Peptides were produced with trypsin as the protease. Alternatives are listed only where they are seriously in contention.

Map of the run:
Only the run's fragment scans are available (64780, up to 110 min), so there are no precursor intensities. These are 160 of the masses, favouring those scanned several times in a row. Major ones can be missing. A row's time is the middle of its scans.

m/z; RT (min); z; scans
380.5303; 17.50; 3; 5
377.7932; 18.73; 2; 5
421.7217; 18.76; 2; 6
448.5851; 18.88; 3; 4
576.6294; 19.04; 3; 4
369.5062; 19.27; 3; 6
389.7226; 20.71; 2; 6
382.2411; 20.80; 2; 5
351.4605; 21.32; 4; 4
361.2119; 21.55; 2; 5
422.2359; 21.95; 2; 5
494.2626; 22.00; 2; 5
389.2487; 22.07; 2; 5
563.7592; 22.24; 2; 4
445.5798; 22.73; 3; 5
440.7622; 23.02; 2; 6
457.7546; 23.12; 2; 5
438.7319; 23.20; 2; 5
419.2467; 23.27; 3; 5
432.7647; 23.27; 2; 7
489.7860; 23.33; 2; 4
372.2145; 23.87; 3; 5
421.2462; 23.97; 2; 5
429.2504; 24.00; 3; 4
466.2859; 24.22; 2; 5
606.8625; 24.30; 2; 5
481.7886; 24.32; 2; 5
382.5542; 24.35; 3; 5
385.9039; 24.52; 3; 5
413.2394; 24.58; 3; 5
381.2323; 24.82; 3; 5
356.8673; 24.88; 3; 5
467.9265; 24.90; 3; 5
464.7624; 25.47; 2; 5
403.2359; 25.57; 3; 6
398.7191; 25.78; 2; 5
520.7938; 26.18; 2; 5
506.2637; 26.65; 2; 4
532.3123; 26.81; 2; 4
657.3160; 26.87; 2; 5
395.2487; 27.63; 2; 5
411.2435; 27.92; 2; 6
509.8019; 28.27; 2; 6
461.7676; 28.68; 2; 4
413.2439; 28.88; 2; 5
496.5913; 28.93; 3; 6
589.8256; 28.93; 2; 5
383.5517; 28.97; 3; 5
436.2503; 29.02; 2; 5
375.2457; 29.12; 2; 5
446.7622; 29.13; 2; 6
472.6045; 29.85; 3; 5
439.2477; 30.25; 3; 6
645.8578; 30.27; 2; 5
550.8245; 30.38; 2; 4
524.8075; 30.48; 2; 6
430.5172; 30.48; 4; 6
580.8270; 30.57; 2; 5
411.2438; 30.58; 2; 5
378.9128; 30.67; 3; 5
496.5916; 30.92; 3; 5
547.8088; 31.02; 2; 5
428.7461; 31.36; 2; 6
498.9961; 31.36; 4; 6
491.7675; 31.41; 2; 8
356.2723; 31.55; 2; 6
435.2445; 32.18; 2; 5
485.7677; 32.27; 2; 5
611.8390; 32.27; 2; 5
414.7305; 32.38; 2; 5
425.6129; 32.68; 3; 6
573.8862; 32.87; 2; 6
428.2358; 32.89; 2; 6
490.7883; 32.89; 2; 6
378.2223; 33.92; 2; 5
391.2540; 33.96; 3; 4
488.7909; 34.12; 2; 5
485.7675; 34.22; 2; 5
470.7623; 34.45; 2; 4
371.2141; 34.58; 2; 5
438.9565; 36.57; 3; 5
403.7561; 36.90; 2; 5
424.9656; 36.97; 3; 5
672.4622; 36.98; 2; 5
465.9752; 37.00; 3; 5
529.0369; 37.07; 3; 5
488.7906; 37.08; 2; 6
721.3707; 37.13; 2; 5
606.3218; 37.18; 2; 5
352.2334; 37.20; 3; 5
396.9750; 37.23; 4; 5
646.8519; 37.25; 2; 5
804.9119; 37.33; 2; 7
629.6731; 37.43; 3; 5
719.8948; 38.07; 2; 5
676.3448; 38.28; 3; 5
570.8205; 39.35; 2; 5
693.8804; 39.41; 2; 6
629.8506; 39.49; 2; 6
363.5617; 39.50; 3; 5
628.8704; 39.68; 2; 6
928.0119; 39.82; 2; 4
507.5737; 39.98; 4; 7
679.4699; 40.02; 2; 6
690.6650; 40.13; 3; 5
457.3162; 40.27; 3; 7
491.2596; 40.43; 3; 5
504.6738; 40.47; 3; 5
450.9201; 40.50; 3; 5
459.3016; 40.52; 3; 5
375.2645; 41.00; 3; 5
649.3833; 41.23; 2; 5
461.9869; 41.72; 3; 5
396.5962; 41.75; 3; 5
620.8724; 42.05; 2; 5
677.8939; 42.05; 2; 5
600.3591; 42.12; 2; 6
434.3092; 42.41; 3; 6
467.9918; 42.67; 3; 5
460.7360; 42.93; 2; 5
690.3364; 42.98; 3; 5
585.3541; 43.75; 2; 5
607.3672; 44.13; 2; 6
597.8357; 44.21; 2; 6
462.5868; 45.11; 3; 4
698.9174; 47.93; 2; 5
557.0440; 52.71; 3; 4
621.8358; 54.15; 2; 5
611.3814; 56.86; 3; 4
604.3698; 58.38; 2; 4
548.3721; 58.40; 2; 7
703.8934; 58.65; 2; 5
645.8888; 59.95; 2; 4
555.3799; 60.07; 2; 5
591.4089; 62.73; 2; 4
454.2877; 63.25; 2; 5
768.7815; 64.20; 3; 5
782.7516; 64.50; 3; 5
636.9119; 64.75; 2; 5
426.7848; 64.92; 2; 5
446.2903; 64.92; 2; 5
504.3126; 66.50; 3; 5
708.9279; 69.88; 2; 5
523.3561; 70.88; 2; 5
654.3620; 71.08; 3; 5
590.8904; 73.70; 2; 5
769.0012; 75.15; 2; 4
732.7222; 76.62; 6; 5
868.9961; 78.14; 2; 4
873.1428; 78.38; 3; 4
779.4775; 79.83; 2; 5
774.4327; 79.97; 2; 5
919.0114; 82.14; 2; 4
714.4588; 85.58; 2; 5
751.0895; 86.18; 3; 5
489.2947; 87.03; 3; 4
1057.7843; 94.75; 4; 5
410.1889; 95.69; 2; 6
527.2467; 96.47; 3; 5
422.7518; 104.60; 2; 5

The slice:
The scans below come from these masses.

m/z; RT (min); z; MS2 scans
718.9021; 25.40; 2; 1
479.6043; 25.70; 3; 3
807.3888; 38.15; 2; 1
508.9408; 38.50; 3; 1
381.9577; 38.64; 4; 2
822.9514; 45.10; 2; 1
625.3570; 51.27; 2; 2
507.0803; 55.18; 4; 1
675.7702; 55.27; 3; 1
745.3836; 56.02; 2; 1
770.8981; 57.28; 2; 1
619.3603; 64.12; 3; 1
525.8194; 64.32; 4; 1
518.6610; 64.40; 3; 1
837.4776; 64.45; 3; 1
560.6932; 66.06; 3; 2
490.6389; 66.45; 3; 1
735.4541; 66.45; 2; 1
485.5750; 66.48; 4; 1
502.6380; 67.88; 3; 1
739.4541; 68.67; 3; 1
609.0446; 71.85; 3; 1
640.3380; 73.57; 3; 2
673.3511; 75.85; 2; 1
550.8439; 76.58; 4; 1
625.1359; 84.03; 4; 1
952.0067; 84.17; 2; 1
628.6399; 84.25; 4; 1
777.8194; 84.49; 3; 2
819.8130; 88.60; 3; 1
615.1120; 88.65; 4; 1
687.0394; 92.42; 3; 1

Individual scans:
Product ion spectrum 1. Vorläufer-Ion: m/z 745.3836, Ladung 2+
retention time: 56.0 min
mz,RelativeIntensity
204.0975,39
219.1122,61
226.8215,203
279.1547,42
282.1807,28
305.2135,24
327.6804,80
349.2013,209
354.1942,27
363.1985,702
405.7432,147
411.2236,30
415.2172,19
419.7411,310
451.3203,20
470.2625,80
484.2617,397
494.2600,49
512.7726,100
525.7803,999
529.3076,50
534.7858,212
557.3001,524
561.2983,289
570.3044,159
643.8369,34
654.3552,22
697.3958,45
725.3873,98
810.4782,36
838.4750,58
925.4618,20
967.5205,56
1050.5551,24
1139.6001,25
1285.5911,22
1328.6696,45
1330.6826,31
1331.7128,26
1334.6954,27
Peak annotations: 204.0975 -> y2 +AN; 557.3001 -> b2 +(tmtpro)-DH; 654.3552 -> b3 +P; 725.3873 -> b4 +A; 838.4750 -> b5 +I; 419.7411 -> b5 2+; 967.5205 -> b6 +E; 484.2617 -> b6 2+; 534.7858 -> b7 2+ +T; 1139.6001 -> b8 +A; 570.3044 -> b8 2+; 643.8369 -> b9 2+ +F; 1050.5551 -> b7-H2O; 525.7803 -> b7-H2O 2+; 561.2983 -> b8-H2O 2+; 529.3076 -> a2; 697.3958 -> a4; 810.4782 -> a5; 219.1122 -> int. AF; 282.1807 -> int. PAI; 411.2236 -> int. PAIE; 415.2172 -> int. AIET; 305.2135 -> whole tag
Peptide call: (tmtpro)-DHPAIETAFAN
Confidence in the match: near certain, 99%
Alternatives: none

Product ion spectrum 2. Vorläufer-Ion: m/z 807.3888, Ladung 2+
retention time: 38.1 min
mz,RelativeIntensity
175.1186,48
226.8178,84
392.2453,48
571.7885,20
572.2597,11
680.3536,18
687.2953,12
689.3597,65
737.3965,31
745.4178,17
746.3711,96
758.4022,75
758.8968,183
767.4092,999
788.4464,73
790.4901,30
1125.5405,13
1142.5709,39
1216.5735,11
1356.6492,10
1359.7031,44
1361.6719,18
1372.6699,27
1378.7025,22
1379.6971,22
Peak annotations: -
Peptide call: unassigned

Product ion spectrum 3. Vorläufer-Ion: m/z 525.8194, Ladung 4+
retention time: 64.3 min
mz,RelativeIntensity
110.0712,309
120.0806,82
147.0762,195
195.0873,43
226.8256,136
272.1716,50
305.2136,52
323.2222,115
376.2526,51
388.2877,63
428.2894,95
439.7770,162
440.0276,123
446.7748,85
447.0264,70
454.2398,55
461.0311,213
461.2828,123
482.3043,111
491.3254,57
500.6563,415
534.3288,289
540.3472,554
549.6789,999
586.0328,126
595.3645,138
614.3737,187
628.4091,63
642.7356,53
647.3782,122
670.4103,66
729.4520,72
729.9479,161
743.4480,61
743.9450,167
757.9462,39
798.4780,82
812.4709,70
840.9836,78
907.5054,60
Peak annotations: 147.0762 -> y1 +Q; 454.2398 -> y4 +HGL; 376.2526 -> b1 +(tmtpro)-A; 323.2222 -> b3 2+ +LR; 428.2894 -> b5 2+ +PL; 534.3288 -> b7 2+ +PD; 500.6563 -> b8 3+ +K(tmtpro); 549.6789 -> b9 3+ +F; 595.3645 -> b10 3+ +H; 614.3737 -> b11 3+ +G; 628.4091 -> b3-NH3; 195.0873 -> int. HG; 110.0712 -> immonium H; 120.0806 -> immonium F; 305.2136 -> whole tag
Peptide call: (tmtpro)-ALRPLPDK(tmtpro)FHGLQ
Confidence in the match: near certain, 99%
Alternatives: none

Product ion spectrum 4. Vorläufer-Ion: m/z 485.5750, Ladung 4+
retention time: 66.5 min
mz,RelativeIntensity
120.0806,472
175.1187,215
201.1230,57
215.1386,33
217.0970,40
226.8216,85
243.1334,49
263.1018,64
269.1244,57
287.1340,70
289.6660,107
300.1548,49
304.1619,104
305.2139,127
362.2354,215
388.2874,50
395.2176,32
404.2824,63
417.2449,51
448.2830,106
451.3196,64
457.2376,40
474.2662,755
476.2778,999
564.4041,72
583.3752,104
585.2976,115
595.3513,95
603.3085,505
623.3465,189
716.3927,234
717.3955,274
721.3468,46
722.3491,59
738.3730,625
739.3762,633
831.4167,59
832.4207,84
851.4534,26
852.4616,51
Peak annotations: 451.3196 -> y1 +K(tmtpro); 564.4041 -> y2 +I; 404.2824 -> b1 +(tmtpro)-V; 583.3752 -> b5 2+; 305.2139 -> whole tag
Peptide call: (tmtpro)-VITDK(tmtpro)PIIK(tmtpro)
Confidence in the match: very likely, 90%
Alternatives: none
Apparently also in the isolation window: (tmtpro)-GNFDLEGLER [z=3] - 175.1187 -> y1; 304.1619 -> y2; 417.2449 -> y3; 474.2662 -> y4; 476.2778 -> b2; 603.3085 -> y5; 623.3465 -> b3; 716.3927 -> y6; 738.3730 -> b4; 831.4167 -> y7; 851.4534 -> b5

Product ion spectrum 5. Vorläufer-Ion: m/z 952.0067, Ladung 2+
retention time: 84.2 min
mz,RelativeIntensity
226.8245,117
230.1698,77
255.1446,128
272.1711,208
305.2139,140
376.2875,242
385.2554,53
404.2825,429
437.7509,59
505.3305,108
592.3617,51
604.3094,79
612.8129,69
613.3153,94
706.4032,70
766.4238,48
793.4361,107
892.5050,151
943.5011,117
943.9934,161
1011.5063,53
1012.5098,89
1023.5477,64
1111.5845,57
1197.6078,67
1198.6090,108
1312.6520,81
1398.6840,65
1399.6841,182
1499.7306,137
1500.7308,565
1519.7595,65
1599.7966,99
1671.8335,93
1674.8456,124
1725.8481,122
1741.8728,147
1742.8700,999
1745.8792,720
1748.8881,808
Peak annotations: 272.1711 -> y2 +PR; 385.2554 -> y3 +I; 766.4238 -> y6 +SFF; 1011.5063 -> y8 +MN; 1197.6078 -> y10 +SV; 1398.6840 -> y12 +SN; 1499.7306 -> y13 +T; 404.2825 -> b1 +(tmtpro)-V; 505.3305 -> b2 +T; 592.3617 -> b3 +S; 706.4032 -> b4 +N; 793.4361 -> b5 +S; 892.5050 -> b6 +V; 1023.5477 -> b7 +M; 255.1446 -> y2-NH3; 376.2875 -> a1; 943.5011 -> precursor-NH3 2+; 305.2139 -> whole tag
Peptide call: (tmtpro)-VTSNSVMNSFFIPR
Confidence in the match: near certain, 99%
Alternatives: none

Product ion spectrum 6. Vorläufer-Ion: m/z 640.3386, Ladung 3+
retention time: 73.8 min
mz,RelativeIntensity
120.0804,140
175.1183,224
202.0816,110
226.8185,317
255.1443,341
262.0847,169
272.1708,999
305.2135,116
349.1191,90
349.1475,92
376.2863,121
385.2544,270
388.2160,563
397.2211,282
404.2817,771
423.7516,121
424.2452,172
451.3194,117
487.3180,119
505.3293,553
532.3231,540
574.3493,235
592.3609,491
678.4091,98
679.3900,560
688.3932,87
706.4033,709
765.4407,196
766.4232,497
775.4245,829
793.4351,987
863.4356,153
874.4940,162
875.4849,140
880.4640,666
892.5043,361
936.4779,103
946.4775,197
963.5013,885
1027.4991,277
Against scan 5, this peptide measures about 16.00 Da heavier. Recurring here: that scan's b2, b3, b4, b5, b6, y2, y3 and y6. Moved by the same mass: that scan's y8 to 1027.4991.
Peak annotations: 175.1183 -> y1 +R; 272.1708 -> y2 +P; 385.2544 -> y3 +I; 532.3231 -> y4 +F; 679.3900 -> y5 +F; 766.4232 -> y6 +S; 880.4640 -> y7 +N; 1027.4991 -> y8 +M(ox); 404.2817 -> b1 +(tmtpro)-V; 505.3293 -> b2 +T; 592.3609 -> b3 +S; 706.4033 -> b4 +N; 793.4351 -> b5 +S; 892.5043 -> b6 +V; 255.1443 -> y2-NH3; 863.4356 -> y7-NH3; 963.5013 -> y8-CH4SO; 487.3180 -> b2-H2O; 574.3493 -> b3-H2O; 688.3932 -> b4-H2O; 775.4245 -> b5-H2O; 874.4940 -> b6-H2O; 875.4849 -> b6-NH3; 376.2863 -> a1; 678.4091 -> a4; 765.4407 -> a5; 202.0816 -> int. SN; 262.0847 -> int. M(ox)N; 349.1191 -> int. M(ox)NS; 349.1475 -> int. NSF; 120.0804 -> immonium F; 305.2135 -> whole tag
Peptide call: (tmtpro)-VTSNSVM(ox)NSFFIPR
Confidence in the match: near certain, 99%
Alternatives: none

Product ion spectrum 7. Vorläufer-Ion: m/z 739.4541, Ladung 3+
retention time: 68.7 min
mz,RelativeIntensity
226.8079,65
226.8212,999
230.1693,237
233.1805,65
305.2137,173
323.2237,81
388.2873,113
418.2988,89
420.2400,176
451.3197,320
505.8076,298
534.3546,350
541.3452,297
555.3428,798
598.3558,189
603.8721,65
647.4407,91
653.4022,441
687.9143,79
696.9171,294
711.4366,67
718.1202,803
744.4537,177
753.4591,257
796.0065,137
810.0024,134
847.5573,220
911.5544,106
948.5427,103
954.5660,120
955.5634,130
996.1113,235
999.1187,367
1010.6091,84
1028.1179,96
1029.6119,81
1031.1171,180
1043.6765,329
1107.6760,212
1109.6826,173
Peak annotations: 451.3197 -> y1 +K(tmtpro); 598.3558 -> y2 +M(ox); 711.4366 -> y3 +I; 911.5544 -> y5 +SL; 1107.6760 -> y7 +PV; 420.2400 -> b1 +(tmtpro)-D; 1010.6091 -> b4 +GTK(tmtpro); 505.8076 -> b4 2+; 1109.6826 -> b5 +V; 555.3428 -> b5 2+; 603.8721 -> b6 2+ +P; 653.4022 -> b7 2+ +V; 696.9171 -> b8 2+ +S; 753.4591 -> b9 2+ +L; 810.0024 -> b10 2+ +I; 534.3546 -> y2-CH4SO; 647.4407 -> y3-CH4SO; 847.5573 -> y5-CH4SO; 1043.6765 -> y7-CH4SO; 687.9143 -> b8-H2O 2+; 744.4537 -> b9-H2O 2+; 718.1202 -> precursor-CH4SO 3+; 305.2137 -> whole tag
Peptide call: (tmtpro)-DGTK(tmtpro)VPVSLIM(ox)K(tmtpro)
Confidence in the match: near certain, 99%
Alternatives: none

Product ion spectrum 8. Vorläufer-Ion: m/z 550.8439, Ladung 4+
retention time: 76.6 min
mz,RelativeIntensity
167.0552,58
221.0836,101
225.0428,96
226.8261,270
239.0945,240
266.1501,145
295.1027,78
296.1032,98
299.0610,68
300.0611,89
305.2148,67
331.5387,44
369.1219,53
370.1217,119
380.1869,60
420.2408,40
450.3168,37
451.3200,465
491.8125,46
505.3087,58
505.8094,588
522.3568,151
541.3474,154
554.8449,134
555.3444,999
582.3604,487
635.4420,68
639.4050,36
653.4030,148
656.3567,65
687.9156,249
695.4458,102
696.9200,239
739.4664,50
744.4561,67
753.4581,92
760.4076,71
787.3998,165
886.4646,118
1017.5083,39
Against scan 7, the neutral mass is about 15.99 Da lighter. Recurring here: scan 7's b1, b4 2+, b5 2+, b7 2+, b8 2+, b9 2+ and y1. Shifted by that mass: scan 7's y2 to 582.3604, y3 to 695.4458.
Peak annotations: 451.3200 -> y1 +K(tmtpro); 582.3604 -> y2 +M; 695.4458 -> y3 +I; 420.2408 -> b1 +(tmtpro)-D; 505.8094 -> b4 2+ +GTK(tmtpro); 555.3444 -> b5 2+ +V; 653.4030 -> b7 2+ +PV; 696.9200 -> b8 2+ +S; 753.4581 -> b9 2+ +L; 687.9156 -> b8-H2O 2+; 744.4561 -> b9-H2O 2+; 305.2148 -> whole tag
Peptide call: (tmtpro)-DGTK(tmtpro)VPVSLIMK(tmtpro)
Confidence in the match: near certain, 99%
Alternatives: none
Apparently also in the isolation window: (tmtpro)-SYTMVMLAK(tmtpro) [z=3] - 522.3568 -> y2; 635.4420 -> y3; 656.3567 -> b3; 787.3998 -> b4; 886.4646 -> b5; 1017.5083 -> b6

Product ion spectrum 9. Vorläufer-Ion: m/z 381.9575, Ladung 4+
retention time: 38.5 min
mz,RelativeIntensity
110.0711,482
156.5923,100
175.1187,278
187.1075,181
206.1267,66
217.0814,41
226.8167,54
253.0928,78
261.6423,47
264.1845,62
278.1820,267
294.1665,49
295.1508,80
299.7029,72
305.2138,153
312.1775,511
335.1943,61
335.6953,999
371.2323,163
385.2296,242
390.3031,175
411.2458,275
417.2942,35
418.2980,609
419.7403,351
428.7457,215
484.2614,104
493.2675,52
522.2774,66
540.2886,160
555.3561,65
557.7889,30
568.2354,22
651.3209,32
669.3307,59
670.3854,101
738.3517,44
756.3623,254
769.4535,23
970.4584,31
Peak annotations: 175.1187 -> y1 +R; 312.1775 -> y2 +H; 156.5923 -> y2 2+; 411.2458 -> y3 +V; 206.1267 -> y3 2+; 540.2886 -> y4 +E; 669.3307 -> y5 +E; 756.3623 -> y6 +S; 970.4584 -> y8 +DV; 418.2980 -> b1 +(tmtpro)-L; 555.3561 -> b2 +H; 278.1820 -> b2 2+; 670.3854 -> b3 +D; 335.6953 -> b3 2+; 769.4535 -> b4 +V; 385.2296 -> b4 2+; 428.7457 -> b5 2+ +S; 493.2675 -> b6 2+ +E; 557.7889 -> b7 2+ +E; 294.1665 -> y2-H2O; 295.1508 -> y2-NH3; 522.2774 -> y4-H2O; 261.6423 -> y4-H2O 2+; 651.3209 -> y5-H2O; 738.3517 -> y6-H2O; 419.7403 -> b5-H2O 2+; 484.2614 -> b6-H2O 2+; 390.3031 -> a1; 187.1075 -> int. VS; 217.0814 -> int. SE; 253.0928 -> int. HD; 110.0711 -> immonium H; 305.2138 -> whole tag
Peptide call: (tmtpro)-LHDVSEEVHR
Confidence in the match: near certain, 99%
Alternatives: none

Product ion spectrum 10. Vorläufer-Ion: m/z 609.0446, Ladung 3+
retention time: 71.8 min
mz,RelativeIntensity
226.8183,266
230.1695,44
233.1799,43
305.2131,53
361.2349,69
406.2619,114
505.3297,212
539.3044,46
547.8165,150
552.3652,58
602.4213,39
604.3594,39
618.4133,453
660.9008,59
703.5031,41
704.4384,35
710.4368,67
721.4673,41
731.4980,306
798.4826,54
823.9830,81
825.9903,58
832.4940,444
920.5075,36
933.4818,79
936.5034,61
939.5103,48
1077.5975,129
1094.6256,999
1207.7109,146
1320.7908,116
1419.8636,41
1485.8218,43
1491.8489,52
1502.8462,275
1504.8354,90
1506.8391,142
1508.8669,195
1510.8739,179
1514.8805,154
Peak annotations: 721.4673 -> y3 +NK(tmtpro)R; 361.2349 -> y3 2+; 1094.6256 -> y6 +PFE; 547.8165 -> y6 2+; 1207.7109 -> y7 +I; 604.3594 -> y7 2+; 1320.7908 -> y8 +L; 660.9008 -> y8 2+; 1419.8636 -> y9 +V; 710.4368 -> y9 2+; 406.2619 -> b1 +(tmtpro)-T; 505.3297 -> b2 +V; 618.4133 -> b3 +L; 731.4980 -> b4 +I; 704.4384 -> y3-NH3; 832.4940 -> y4-H2O; 1077.5975 -> y6-NH3; 539.3044 -> y6-NH3 2+; 703.5031 -> a4; 305.2131 -> whole tag
Peptide call: (tmtpro)-TVLIPFENK(tmtpro)R
Confidence in the match: near certain, 99%
Alternatives: none

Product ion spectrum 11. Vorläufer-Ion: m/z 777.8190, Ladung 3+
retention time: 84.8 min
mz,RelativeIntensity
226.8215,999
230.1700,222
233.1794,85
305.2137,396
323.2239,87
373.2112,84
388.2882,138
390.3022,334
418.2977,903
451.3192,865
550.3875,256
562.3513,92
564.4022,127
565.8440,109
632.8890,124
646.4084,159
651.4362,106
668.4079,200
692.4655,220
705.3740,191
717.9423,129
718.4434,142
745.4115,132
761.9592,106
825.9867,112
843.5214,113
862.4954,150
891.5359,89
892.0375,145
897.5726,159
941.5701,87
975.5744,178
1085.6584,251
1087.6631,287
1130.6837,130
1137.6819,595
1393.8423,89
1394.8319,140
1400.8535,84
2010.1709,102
Peak annotations: 451.3192 -> y1 +K(tmtpro); 550.3875 -> y2 +V; 897.5726 -> y5 +SFL; 843.5214 -> y10 2+; 418.2977 -> b1 +(tmtpro)-I; 646.4084 -> b3 +ID; 632.8890 -> b6 2+ +GK(tmtpro)E; 668.4079 -> b7 2+ +A; 717.9423 -> b8 2+ +V; 891.5359 -> b11 2+ +SFL; 892.0375 -> y11-H2O 2+; 825.9867 -> b10-H2O 2+; 390.3022 -> a1; 562.3513 -> int. K(tmtpro)E; 718.4434 -> int. IDGK(tmtpro); 305.2137 -> whole tag
Peptide call: (tmtpro)-IIDGK(tmtpro)EAVSFLVK(tmtpro)
Confidence in the match: near certain, 99%
Alternatives: none

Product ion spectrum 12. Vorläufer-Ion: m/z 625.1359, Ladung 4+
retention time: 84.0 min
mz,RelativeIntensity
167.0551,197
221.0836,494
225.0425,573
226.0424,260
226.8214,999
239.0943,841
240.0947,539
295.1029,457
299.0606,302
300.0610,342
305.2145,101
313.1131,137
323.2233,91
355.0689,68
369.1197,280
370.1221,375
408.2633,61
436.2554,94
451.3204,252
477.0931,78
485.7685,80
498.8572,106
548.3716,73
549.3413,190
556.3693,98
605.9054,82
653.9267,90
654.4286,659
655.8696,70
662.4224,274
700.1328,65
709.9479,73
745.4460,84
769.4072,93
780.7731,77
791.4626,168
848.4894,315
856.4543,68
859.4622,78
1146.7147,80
Peak annotations: 451.3204 -> y1 +K(tmtpro); 498.8572 -> y3 2+ +LK(tmtpro); 556.3693 -> y4 2+ +D; 605.9054 -> y5 2+ +V; 654.4286 -> y6 2+ +P; 436.2554 -> b1 +(tmtpro)-M; 549.3413 -> b2 +L; 662.4224 -> b3 +I; 791.4626 -> b4 +E; 848.4894 -> b5 +G; 709.9479 -> y7-NH3 2+; 408.2633 -> a1; 305.2145 -> whole tag
Peptide call: (tmtpro)-MLIEGLTQPVDLK(tmtpro)K(tmtpro)
Confidence in the match: near certain, 99%
Alternatives: none

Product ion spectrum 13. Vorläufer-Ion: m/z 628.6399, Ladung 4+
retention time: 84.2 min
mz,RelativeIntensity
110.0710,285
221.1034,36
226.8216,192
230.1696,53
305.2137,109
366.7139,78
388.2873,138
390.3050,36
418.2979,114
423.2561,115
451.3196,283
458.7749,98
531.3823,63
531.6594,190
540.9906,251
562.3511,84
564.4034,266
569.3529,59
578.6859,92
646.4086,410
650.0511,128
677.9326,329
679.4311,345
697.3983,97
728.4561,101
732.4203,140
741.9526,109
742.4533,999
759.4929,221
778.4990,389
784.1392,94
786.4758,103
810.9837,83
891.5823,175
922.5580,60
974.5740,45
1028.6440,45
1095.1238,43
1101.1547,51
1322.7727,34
Peak annotations: 451.3196 -> y1 +K(tmtpro); 564.4034 -> y2 +L; 679.4311 -> y3 +D; 778.4990 -> y4 +V; 891.5823 -> y5 +L; 1028.6440 -> y6 +H; 418.2979 -> b1 +(tmtpro)-L; 531.3823 -> b2 +I; 646.4086 -> b3 +D; 759.4929 -> b4 +L; 922.5580 -> b5 +Y; 677.9326 -> b6 2+ +K(tmtpro); 742.4533 -> b7 2+ +E; 810.9837 -> b8 2+ +H; 540.9906 -> b8 3+; 578.6859 -> b9 3+ +L; 974.5740 -> b11 2+ +VD; 650.0511 -> b11 3+; 390.3050 -> a1; 562.3511 -> int. K(tmtpro)E; 110.0710 -> immonium H; 305.2137 -> whole tag
Peptide call: (tmtpro)-LIDLYK(tmtpro)EHLVDLK(tmtpro)
Confidence in the match: near certain, 99%
Alternatives: none

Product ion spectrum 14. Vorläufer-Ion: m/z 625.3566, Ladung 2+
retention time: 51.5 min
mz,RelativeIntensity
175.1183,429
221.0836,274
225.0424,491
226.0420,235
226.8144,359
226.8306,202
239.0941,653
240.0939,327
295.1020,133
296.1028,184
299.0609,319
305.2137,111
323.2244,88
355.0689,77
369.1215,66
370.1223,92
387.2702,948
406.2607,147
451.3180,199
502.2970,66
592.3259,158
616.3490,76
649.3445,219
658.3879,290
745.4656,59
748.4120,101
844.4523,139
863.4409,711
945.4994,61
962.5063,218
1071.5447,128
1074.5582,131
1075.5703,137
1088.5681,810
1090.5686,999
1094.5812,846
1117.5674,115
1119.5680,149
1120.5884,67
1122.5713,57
Peak annotations: 175.1183 -> y1 +R; 387.2702 -> y3 +VL; 502.2970 -> y4 +D; 658.3879 -> y6 +GV; 844.4523 -> y8 +GE; 406.2607 -> b1 +(tmtpro)-T; 592.3259 -> b3 +GE; 649.3445 -> b4 +G; 748.4120 -> b5 +V; 863.4409 -> b6 +D; 962.5063 -> b7 +V; 616.3490 -> precursor-H2O 2+; 305.2137 -> whole tag
Peptide call: (tmtpro)-TGEGVDVLR
Confidence in the match: near certain, 99%
Alternatives: none

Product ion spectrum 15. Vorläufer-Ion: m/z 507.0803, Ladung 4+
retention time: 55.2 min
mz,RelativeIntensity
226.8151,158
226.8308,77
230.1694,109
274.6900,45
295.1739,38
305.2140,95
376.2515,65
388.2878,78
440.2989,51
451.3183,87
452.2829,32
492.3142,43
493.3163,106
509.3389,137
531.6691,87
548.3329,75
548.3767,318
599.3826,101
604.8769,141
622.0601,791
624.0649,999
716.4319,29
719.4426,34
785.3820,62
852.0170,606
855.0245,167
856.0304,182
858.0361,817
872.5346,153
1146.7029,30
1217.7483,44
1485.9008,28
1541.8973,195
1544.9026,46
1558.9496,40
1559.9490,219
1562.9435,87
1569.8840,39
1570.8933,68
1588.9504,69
Peak annotations: 451.3183 -> y1 +K(tmtpro); 548.3767 -> y2 +P; 274.6900 -> y2 2+; 509.3389 -> y6 2+; 1146.7029 -> y7 +E; 1217.7483 -> y8 +A; 376.2515 -> b1 +(tmtpro)-A; 440.2989 -> b3 2+ +K(tmtpro)A; 548.3329 -> b5 2+ +ES; 604.8769 -> b6 2+ +L; 493.3163 -> b8 3+ +LR; 305.2140 -> whole tag
Peptide call: (tmtpro)-AK(tmtpro)AESLLRPK(tmtpro)
Confidence in the match: near certain, 99%
Alternatives: none

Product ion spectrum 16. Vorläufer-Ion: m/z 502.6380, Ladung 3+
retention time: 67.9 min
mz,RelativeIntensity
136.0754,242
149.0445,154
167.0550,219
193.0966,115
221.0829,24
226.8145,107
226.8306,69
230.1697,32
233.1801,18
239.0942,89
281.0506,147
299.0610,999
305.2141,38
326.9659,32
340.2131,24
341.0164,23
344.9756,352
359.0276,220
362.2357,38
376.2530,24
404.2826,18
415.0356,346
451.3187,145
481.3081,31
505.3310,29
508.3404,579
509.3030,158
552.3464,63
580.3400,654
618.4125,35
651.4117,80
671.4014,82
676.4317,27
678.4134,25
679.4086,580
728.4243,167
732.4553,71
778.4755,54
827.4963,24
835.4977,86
Peak annotations: 451.3187 -> y1 +K(tmtpro); 508.3404 -> y2 +G; 671.4014 -> y3 +Y; 728.4243 -> y4 +G; 827.4963 -> y5 +V; 362.2357 -> b1 +(tmtpro)-G; 509.3030 -> b2 +F; 580.3400 -> b3 +A; 679.4086 -> b4 +V; 778.4755 -> b5 +V; 835.4977 -> b6 +G; 481.3081 -> a2; 552.3464 -> a3; 651.4117 -> a4; 136.0754 -> immonium Y; 305.2141 -> whole tag
Peptide call: (tmtpro)-GFAVVGYGK(tmtpro)
Confidence in the match: near certain, 99%
Alternatives: none

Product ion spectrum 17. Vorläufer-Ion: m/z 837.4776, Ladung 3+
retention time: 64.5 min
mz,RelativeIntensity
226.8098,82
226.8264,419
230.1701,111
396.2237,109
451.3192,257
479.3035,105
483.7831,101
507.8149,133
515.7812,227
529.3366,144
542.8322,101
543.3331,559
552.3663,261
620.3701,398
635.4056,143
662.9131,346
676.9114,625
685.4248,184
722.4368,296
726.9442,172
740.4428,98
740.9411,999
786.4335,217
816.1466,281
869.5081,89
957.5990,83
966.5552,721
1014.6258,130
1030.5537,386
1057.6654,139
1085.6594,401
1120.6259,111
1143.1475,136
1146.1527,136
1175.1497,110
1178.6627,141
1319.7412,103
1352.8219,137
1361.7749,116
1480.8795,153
Peak annotations: 451.3192 -> y1 +K(tmtpro); 552.3663 -> y2 +T; 786.4335 -> y4 +SM(ox); 1030.5537 -> y6 +PF; 515.7812 -> y6 2+; 957.5990 -> b3 +(tmtpro)-GK(tmtpro)Y; 479.3035 -> b3 2+; 1014.6258 -> b4 +G; 507.8149 -> b4 2+; 1085.6594 -> b5 +A; 543.3331 -> b5 2+; 620.3701 -> b7 2+ +PG; 1352.8219 -> b8 +L; 676.9114 -> b8 2+; 1480.8795 -> b9 +Q; 740.9411 -> b9 2+; 635.4056 -> y3-CH4SO; 722.4368 -> y4-CH4SO; 869.5081 -> y5-CH4SO; 966.5552 -> y6-CH4SO; 483.7831 -> y6-CH4SO 2+; 1361.7749 -> y10-CH4SO; 1057.6654 -> a5; 816.1466 -> precursor-CH4SO 3+; 396.2237 -> int. PGLQ
Peptide call: (tmtpro)-GK(tmtpro)YGAPGLQPFSM(ox)TK(tmtpro)
Confidence in the match: near certain, 99%
Alternatives: none

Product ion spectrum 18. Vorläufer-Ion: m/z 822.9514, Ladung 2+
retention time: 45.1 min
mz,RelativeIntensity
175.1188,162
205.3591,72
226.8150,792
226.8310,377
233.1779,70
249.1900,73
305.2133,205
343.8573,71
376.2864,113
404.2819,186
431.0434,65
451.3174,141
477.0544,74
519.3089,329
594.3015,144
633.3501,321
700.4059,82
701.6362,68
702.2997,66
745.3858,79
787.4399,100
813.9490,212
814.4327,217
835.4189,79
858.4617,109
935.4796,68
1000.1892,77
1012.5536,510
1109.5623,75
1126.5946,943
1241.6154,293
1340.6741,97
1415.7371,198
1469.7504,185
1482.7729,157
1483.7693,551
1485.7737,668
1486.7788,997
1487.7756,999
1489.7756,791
Peak annotations: 175.1188 -> y1 +R; 700.4059 -> y6; 787.4399 -> y7 +S; 1012.5536 -> y9 +PQ; 1126.5946 -> y10 +N; 1241.6154 -> y11 +D; 404.2819 -> b1 +(tmtpro)-V; 519.3089 -> b2 +D; 633.3501 -> b3 +N; 858.4617 -> b5 +PQ; 1109.5623 -> y10-NH3; 1340.6741 -> b10-NH3; 376.2864 -> a1; 813.9490 -> precursor-H2O 2+; 814.4327 -> precursor-NH3 2+; 305.2133 -> whole tag
Peptide call: (tmtpro)-VDNPQSNQVALR
Confidence in the match: near certain, 99%
Alternatives: none

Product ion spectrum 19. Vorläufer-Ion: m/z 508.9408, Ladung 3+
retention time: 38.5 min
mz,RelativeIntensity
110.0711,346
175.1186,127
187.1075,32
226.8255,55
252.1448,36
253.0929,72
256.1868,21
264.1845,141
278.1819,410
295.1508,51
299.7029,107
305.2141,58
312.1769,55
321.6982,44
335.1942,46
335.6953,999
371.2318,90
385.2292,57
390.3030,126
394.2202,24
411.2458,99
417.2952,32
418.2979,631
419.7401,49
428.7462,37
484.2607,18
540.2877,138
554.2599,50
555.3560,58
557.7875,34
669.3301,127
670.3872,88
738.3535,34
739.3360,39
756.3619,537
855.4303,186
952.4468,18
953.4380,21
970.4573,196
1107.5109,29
The same neutral mass as scan 9, at another charge and at about the same time. Recurring here: that scan's b7 2+, y1, y2, y3, y4, y5, y6 and y8.
Peak annotations: 175.1186 -> y1 +R; 312.1769 -> y2 +H; 411.2458 -> y3 +V; 540.2877 -> y4 +E; 669.3301 -> y5 +E; 756.3619 -> y6 +S; 855.4303 -> y7 +V; 970.4573 -> y8 +D; 1107.5109 -> y9 +H; 554.2599 -> y9 2+; 418.2979 -> b1 +(tmtpro)-L; 555.3560 -> b2 +H; 278.1819 -> b2 2+; 670.3872 -> b3 +D; 335.6953 -> b3 2+; 385.2292 -> b4 2+ +V; 428.7462 -> b5 2+ +S; 557.7875 -> b7 2+ +EE; 295.1508 -> y2-NH3; 394.2202 -> y3-NH3; 738.3535 -> y6-H2O; 739.3360 -> y6-NH3; 952.4468 -> y8-H2O; 953.4380 -> y8-NH3; 419.7401 -> b5-H2O 2+; 484.2607 -> b6-H2O 2+; 390.3030 -> a1; 187.1075 -> int. VS; 253.0929 -> int. HD; 110.0711 -> immonium H; 305.2141 -> whole tag
Peptide call: (tmtpro)-LHDVSEEVHR
Confidence in the match: near certain, 99%
Alternatives: none

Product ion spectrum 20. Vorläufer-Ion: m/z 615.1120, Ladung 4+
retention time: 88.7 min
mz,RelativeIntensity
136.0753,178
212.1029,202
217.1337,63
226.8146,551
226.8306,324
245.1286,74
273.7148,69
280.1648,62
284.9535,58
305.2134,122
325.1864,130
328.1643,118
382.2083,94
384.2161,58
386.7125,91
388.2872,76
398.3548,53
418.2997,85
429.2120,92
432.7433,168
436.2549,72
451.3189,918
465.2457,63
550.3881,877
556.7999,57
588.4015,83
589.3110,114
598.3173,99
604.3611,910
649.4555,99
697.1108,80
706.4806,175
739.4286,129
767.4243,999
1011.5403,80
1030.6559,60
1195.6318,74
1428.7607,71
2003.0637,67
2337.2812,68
Peak annotations: 451.3189 -> y1 +K(tmtpro); 550.3881 -> y2 +V; 649.4555 -> y3 +V; 706.4806 -> y4 +G; 1030.6559 -> y7 +PNL; 418.2997 -> b1 +(tmtpro)-I; 604.3611 -> b3 +AD; 767.4243 -> b4 +Y; 1011.5403 -> b6 +PF; 1195.6318 -> b8-H2O; 739.4286 -> a4; 212.1029 -> int. PN; 217.1337 -> int. PF-CO; 245.1286 -> int. PF; 325.1864 -> int. PNL; 382.2083 -> int. PNLG; 136.0753 -> immonium Y; 305.2134 -> whole tag
Peptide call: (tmtpro)-IADYPFTTLTPNLGVVK(tmtpro)
Confidence in the match: near certain, 99%
Alternatives: none

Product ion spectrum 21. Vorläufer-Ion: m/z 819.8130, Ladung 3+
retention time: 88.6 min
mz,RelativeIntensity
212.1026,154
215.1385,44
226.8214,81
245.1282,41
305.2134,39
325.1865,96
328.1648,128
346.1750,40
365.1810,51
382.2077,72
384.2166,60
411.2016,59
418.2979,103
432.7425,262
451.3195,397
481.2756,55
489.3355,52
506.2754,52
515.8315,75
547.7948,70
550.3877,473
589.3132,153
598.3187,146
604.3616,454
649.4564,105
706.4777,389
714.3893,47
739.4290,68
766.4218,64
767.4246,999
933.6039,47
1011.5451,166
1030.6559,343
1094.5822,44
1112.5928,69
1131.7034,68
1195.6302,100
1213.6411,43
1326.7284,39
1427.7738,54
Same neutral mass as scan 20, in a different charge state and at about the same time. The peaks in common include that scan's b3, b4, b6, y1, y2, y3, y4 and y7.
Peak annotations: 451.3195 -> y1 +K(tmtpro); 550.3877 -> y2 +V; 649.4564 -> y3 +V; 706.4777 -> y4 +G; 933.6039 -> y6 +NL; 1030.6559 -> y7 +P; 515.8315 -> y7 2+; 1131.7034 -> y8 +T; 418.2979 -> b1 +(tmtpro)-I; 489.3355 -> b2 +A; 604.3616 -> b3 +D; 767.4246 -> b4 +Y; 1011.5451 -> b6 +PF; 1112.5928 -> b7 +T; 1213.6411 -> b8 +T; 1326.7284 -> b9 +L; 1427.7738 -> b10 +T; 1094.5822 -> b7-H2O; 1195.6302 -> b8-H2O; 739.4290 -> a4; 212.1026 -> int. PN; 215.1385 -> int. TL; 245.1282 -> int. PF; 325.1865 -> int. PNL; 328.1648 -> int. PFT-H2O; 346.1750 -> int. PFT; 382.2077 -> int. PNLG; 481.2756 -> int. PNLGV; 305.2134 -> whole tag
Peptide call: (tmtpro)-IADYPFTTLTPNLGVVK(tmtpro)
Confidence in the match: near certain, 99%
Alternatives: none

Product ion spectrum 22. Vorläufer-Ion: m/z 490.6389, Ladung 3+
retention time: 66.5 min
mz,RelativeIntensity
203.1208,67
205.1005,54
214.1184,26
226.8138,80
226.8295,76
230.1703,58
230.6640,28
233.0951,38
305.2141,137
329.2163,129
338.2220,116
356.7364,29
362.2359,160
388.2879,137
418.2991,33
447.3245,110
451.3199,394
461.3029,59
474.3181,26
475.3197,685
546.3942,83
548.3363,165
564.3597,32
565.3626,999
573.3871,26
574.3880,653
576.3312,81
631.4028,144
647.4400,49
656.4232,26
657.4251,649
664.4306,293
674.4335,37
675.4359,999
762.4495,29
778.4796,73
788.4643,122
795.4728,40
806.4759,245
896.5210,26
Peak annotations: 451.3199 -> y1 +K(tmtpro); 565.3626 -> y2 +N; 664.4306 -> y3 +V; 795.4728 -> y4 +M; 896.5210 -> y5 +T; 362.2359 -> b1 +(tmtpro)-G; 475.3197 -> b2 +L; 574.3880 -> b3 +V; 675.4359 -> b4 +T; 806.4759 -> b5 +M; 548.3363 -> y2-NH3; 657.4251 -> b4-H2O; 788.4643 -> b5-H2O; 447.3245 -> a2; 546.3942 -> a3; 647.4400 -> a4; 778.4796 -> a5; 205.1005 -> int. TM-CO; 214.1184 -> int. VN; 233.0951 -> int. TM; 305.2141 -> whole tag
Peptide call: (tmtpro)-GLVTMVNK(tmtpro)
Confidence in the match: near certain, 99%
Alternatives: none

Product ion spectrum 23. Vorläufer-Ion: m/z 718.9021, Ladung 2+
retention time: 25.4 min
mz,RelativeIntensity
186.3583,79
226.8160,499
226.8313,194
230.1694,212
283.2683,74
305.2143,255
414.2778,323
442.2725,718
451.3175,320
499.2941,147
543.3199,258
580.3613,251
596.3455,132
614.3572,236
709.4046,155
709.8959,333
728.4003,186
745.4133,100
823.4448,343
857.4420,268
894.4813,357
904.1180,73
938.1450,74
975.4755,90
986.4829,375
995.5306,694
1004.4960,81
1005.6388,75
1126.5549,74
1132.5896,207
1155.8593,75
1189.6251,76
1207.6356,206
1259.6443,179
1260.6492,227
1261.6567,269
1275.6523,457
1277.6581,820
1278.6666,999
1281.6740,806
Peak annotations: 451.3175 -> y1 +K(tmtpro); 580.3613 -> y2 +E; 709.4046 -> y3 +E; 823.4448 -> y4 +N; 894.4813 -> y5 +A; 995.5306 -> y6 +T; 442.2725 -> b1 +(tmtpro)-H; 543.3199 -> b2 +T; 614.3572 -> b3 +A; 728.4003 -> b4 +N; 857.4420 -> b5 +E; 986.4829 -> b6 +E; 596.3455 -> b3-H2O; 414.2778 -> a1; 709.8959 -> precursor-H2O 2+; 305.2143 -> whole tag
Peptide call: (tmtpro)-HTANEEK(tmtpro)
Confidence in the match: near certain, 99%
Alternatives: none

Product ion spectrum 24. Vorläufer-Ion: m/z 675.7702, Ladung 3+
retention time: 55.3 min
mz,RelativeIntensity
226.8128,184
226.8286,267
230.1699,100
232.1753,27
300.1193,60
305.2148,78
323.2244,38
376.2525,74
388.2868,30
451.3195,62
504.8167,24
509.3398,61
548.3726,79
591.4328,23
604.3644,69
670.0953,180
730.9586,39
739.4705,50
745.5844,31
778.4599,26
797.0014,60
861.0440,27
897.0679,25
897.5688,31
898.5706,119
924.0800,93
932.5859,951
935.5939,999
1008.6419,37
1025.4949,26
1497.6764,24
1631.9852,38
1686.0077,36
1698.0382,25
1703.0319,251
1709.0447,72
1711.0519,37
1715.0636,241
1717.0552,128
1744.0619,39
The same neutral mass as scan 15, in a different charge state and at about the same time. The peaks in common include that scan's b1, y1, y2 and y6 2+.
Peak annotations: 451.3195 -> y1 +K(tmtpro); 548.3726 -> y2 +P; 509.3398 -> y6 2+; 376.2525 -> b1 +(tmtpro)-A; 1008.6419 -> b4 +K(tmtpro)AE; 504.8167 -> b4 2+; 739.4705 -> b8 2+; 730.9586 -> b8-NH3 2+; 670.0953 -> precursor-NH3 3+; 305.2148 -> whole tag
Peptide call: (tmtpro)-AK(tmtpro)AESLLRPK(tmtpro)
Confidence in the match: very likely, 90%
Alternatives: none

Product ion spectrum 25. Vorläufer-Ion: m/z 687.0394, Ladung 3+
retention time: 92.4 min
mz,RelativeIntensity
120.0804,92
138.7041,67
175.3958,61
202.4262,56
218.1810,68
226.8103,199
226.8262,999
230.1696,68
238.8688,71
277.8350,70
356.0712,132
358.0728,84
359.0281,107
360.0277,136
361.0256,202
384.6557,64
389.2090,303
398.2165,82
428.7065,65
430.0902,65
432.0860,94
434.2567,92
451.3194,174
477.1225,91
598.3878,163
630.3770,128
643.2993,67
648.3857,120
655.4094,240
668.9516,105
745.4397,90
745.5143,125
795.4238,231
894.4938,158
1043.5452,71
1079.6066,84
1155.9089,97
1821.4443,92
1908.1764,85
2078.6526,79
Peak annotations: 451.3194 -> y1 +K(tmtpro); 598.3878 -> y2 +F; 655.4094 -> y3 +G; 434.2567 -> b1 +(tmtpro)-E; 648.3857 -> b3 +LT; 795.4238 -> b4 +M(ox); 894.4938 -> b5 +V; 630.3770 -> b3-H2O; 120.0804 -> immonium F
Peptide call: (tmtpro)-ELTM(ox)VFESFGFK(tmtpro)
Confidence in the match: near certain, 99%
Alternatives: none

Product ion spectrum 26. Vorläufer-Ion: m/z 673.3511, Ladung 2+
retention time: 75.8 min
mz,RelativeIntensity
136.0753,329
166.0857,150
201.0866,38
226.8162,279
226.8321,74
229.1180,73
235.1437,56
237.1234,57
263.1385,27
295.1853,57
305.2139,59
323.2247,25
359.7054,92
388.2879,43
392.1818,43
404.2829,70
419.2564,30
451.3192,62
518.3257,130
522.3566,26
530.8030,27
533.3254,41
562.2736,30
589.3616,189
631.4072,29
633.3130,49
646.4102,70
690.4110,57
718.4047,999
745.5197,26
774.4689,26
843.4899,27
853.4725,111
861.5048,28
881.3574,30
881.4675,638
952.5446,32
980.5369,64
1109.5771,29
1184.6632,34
Peak annotations: 166.0857 -> y1 +F; 237.1234 -> y2 +A; 404.2829 -> b1 +(tmtpro)-V; 518.3257 -> b2 +N; 589.3616 -> b3 +A; 718.4047 -> b4 +E; 881.4675 -> b5 +Y; 980.5369 -> b6 +V; 1109.5771 -> b7 +E; 690.4110 -> a4; 853.4725 -> a5; 952.5446 -> a6; 201.0866 -> int. AE; 229.1180 -> int. VE; 235.1437 -> int. YV-CO; 263.1385 -> int. YV; 392.1818 -> int. EYV; 136.0753 -> immonium Y; 305.2139 -> whole tag
Peptide call: (tmtpro)-VNAEYVEAF
Confidence in the match: near certain, 99%
Alternatives: none

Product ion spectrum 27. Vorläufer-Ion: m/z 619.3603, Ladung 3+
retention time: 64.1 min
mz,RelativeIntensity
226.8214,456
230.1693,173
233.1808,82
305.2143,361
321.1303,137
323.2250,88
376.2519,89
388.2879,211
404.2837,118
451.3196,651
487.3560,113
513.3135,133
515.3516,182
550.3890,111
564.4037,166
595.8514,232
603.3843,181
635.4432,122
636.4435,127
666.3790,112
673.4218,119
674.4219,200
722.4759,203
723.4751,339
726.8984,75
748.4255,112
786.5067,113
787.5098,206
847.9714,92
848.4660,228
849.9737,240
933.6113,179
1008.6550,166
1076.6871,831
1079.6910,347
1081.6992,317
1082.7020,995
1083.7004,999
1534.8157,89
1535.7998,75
Peak annotations: -
Peptide call: unknown

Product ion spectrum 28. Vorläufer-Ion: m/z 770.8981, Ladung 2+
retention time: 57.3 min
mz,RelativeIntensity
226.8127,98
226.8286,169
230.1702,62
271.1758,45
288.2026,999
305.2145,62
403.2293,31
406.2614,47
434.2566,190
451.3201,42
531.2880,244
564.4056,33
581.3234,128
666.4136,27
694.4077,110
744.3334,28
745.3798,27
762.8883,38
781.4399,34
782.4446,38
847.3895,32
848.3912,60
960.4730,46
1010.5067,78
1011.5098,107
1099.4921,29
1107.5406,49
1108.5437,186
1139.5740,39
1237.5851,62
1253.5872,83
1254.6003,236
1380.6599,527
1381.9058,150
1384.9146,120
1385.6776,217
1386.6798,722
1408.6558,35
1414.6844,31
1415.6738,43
Peak annotations: 288.2026 -> y2 +IR; 403.2293 -> y3 +D; 531.2880 -> y4 +Q; 847.3895 -> y7 +SND; 960.4730 -> y8 +L; 1107.5406 -> y9 +F; 434.2566 -> b1 +(tmtpro)-E; 581.3234 -> b2 +F; 694.4077 -> b3 +L; 781.4399 -> b4 +S; 1010.5067 -> b6 +ND; 1253.5872 -> b8 +QD; 271.1758 -> y2-NH3; 406.2614 -> a1; 666.4136 -> a3; 305.2145 -> whole tag
Peptide call: (tmtpro)-EFLSNDQDIR
Confidence in the match: near certain, 99%
Alternatives: none

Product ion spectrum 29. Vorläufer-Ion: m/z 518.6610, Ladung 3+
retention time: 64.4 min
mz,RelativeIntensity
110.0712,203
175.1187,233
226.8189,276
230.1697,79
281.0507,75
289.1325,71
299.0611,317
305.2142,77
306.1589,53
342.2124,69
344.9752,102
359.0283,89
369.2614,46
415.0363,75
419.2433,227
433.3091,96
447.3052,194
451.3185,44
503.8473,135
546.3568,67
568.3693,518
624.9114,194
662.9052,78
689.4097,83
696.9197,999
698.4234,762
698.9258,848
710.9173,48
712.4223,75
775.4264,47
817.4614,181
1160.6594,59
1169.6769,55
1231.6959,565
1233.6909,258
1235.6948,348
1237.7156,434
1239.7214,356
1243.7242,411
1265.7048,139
Peak annotations: 175.1187 -> y1 +R; 306.1589 -> y2 +M; 419.2433 -> y3 +L; 817.4614 -> y7; 369.2614 -> b1 2+ +(tmtpro)-K(tmtpro); 447.3052 -> b3 2+ +GV; 503.8473 -> b4 2+ +I; 568.3693 -> b5 2+ +E; 624.9114 -> b6 2+ +L; 289.1325 -> y2-NH3; 305.2142 -> whole tag
Peptide call: (tmtpro)-K(tmtpro)GVIELMR
Confidence in the match: near certain, 99%
Alternatives: none

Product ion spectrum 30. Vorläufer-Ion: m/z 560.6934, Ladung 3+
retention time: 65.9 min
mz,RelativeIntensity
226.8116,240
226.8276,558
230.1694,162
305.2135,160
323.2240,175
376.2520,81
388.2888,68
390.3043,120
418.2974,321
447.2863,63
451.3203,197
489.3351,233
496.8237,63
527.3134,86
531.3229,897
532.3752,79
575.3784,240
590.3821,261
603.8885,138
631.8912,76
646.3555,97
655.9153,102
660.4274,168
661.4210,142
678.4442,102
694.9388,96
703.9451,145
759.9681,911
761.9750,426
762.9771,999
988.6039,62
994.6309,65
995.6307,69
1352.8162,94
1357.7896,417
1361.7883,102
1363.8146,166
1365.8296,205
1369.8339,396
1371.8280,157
Peak annotations: 531.3229 -> y5; 646.3555 -> y6 +D; 631.8912 -> y9 2+ +ALK(tmtpro); 418.2974 -> b1 +(tmtpro)-L; 489.3351 -> b2 +A; 575.3784 -> b5 2+ +LK(tmtpro)D; 603.8885 -> b6 2+ +G; 660.4274 -> b7 2+ +L; 703.9451 -> b8 2+ +S; 694.9388 -> b8-H2O 2+; 390.3043 -> a1; 661.4210 -> int. LK(tmtpro)D; 305.2135 -> whole tag
Peptide call: (tmtpro)-LALK(tmtpro)DGLSVR
Confidence in the match: near certain, 99%
Alternatives: none

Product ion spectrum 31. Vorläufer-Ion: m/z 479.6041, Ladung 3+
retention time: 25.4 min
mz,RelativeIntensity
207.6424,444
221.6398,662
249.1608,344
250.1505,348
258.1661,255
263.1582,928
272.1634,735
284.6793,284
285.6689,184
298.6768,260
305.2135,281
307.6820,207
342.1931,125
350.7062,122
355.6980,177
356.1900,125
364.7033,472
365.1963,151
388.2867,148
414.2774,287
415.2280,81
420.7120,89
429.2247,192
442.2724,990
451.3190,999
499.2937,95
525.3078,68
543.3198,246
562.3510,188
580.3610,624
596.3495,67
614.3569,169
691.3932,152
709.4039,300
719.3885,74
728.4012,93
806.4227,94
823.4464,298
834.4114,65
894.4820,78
The same neutral mass as scan 23, at another charge and at about the same time. The peaks in common include scan 23's b2, b3, b4, y1, y2, y3, y4 and y5.
Peak annotations: 451.3190 -> y1 +K(tmtpro); 580.3610 -> y2 +E; 709.4039 -> y3 +E; 823.4464 -> y4 +N; 894.4820 -> y5 +A; 442.2724 -> b1 +(tmtpro)-H; 221.6398 -> b1 2+; 543.3198 -> b2 +T; 272.1634 -> b2 2+; 614.3569 -> b3 +A; 307.6820 -> b3 2+; 728.4012 -> b4 +N; 364.7033 -> b4 2+; 429.2247 -> b5 2+ +E; 562.3510 -> y2-H2O; 691.3932 -> y3-H2O; 806.4227 -> y4-NH3; 525.3078 -> b2-H2O; 263.1582 -> b2-H2O 2+; 596.3495 -> b3-H2O; 298.6768 -> b3-H2O 2+; 355.6980 -> b4-H2O 2+; 356.1900 -> b4-NH3 2+; 420.7120 -> b5-NH3 2+; 414.2774 -> a1; 305.2135 -> whole tag
Peptide call: (tmtpro)-HTANEEK(tmtpro)
Confidence in the match: near certain, 99%
Alternatives: none

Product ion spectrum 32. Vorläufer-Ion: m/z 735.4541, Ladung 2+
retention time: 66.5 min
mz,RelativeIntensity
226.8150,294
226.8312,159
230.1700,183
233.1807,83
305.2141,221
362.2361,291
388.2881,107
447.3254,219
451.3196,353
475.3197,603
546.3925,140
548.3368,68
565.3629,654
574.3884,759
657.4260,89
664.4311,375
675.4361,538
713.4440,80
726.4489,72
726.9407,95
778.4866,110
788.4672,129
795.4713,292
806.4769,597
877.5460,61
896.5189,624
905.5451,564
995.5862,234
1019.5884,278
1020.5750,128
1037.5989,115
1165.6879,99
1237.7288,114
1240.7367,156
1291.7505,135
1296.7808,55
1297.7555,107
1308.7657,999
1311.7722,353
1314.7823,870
Same neutral mass as scan 22, at another charge and at about the same time. The peaks in common include that scan's b3, b4, b5, y1, y2, y3, y4 and y5.
Peak annotations: 451.3196 -> y1 +K(tmtpro); 565.3629 -> y2 +N; 664.4311 -> y3 +V; 795.4713 -> y4 +M; 896.5189 -> y5 +T; 995.5862 -> y6 +V; 362.2361 -> b1 +(tmtpro)-G; 475.3197 -> b2 +L; 574.3884 -> b3 +V; 675.4361 -> b4 +T; 806.4769 -> b5 +M; 905.5451 -> b6 +V; 1019.5884 -> b7 +N; 548.3368 -> y2-NH3; 657.4260 -> b4-H2O; 788.4672 -> b5-H2O; 447.3254 -> a2; 546.3925 -> a3; 778.4866 -> a5; 877.5460 -> a6; 726.4489 -> precursor-H2O 2+; 726.9407 -> precursor-NH3 2+; 305.2141 -> whole tag
Peptide call: (tmtpro)-GLVTMVNK(tmtpro)
Confidence in the match: near certain, 99%
Alternatives: none

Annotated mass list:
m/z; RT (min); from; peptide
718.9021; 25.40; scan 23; (tmtpro)-HTANEEK(tmtpro)
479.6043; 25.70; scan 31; (tmtpro)-HTANEEK(tmtpro)
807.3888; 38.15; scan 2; not assigned
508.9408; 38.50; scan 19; (tmtpro)-LHDVSEEVHR
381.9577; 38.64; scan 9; (tmtpro)-LHDVSEEVHR
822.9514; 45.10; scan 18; (tmtpro)-VDNPQSNQVALR
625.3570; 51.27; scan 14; (tmtpro)-TGEGVDVLR
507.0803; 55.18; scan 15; (tmtpro)-AK(tmtpro)AESLLRPK(tmtpro)
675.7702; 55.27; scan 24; (tmtpro)-AK(tmtpro)AESLLRPK(tmtpro)
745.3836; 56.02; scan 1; (tmtpro)-DHPAIETAFAN
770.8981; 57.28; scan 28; (tmtpro)-EFLSNDQDIR
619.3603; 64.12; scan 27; not assigned
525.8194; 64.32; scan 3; (tmtpro)-ALRPLPDK(tmtpro)FHGLQ
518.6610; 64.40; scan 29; (tmtpro)-K(tmtpro)GVIELMR
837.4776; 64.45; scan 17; (tmtpro)-GK(tmtpro)YGAPGLQPFSM(ox)TK(tmtpro)
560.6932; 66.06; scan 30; (tmtpro)-LALK(tmtpro)DGLSVR
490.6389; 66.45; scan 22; (tmtpro)-GLVTMVNK(tmtpro)
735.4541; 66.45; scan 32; (tmtpro)-GLVTMVNK(tmtpro)
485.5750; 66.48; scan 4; (tmtpro)-VITDK(tmtpro)PIIK(tmtpro)
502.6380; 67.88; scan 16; (tmtpro)-GFAVVGYGK(tmtpro)
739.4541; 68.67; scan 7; (tmtpro)-DGTK(tmtpro)VPVSLIM(ox)K(tmtpro)
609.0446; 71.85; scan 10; (tmtpro)-TVLIPFENK(tmtpro)R
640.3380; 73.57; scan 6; (tmtpro)-VTSNSVM(ox)NSFFIPR
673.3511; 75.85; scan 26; (tmtpro)-VNAEYVEAF
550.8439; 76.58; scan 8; (tmtpro)-DGTK(tmtpro)VPVSLIMK(tmtpro)
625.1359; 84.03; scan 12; (tmtpro)-MLIEGLTQPVDLK(tmtpro)K(tmtpro)
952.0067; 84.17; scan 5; (tmtpro)-VTSNSVMNSFFIPR
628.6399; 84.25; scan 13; (tmtpro)-LIDLYK(tmtpro)EHLVDLK(tmtpro)
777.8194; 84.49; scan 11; (tmtpro)-IIDGK(tmtpro)EAVSFLVK(tmtpro)
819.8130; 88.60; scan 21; (tmtpro)-IADYPFTTLTPNLGVVK(tmtpro)
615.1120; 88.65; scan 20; (tmtpro)-IADYPFTTLTPNLGVVK(tmtpro)
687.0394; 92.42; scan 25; (tmtpro)-ELTM(ox)VFESFGFK(tmtpro)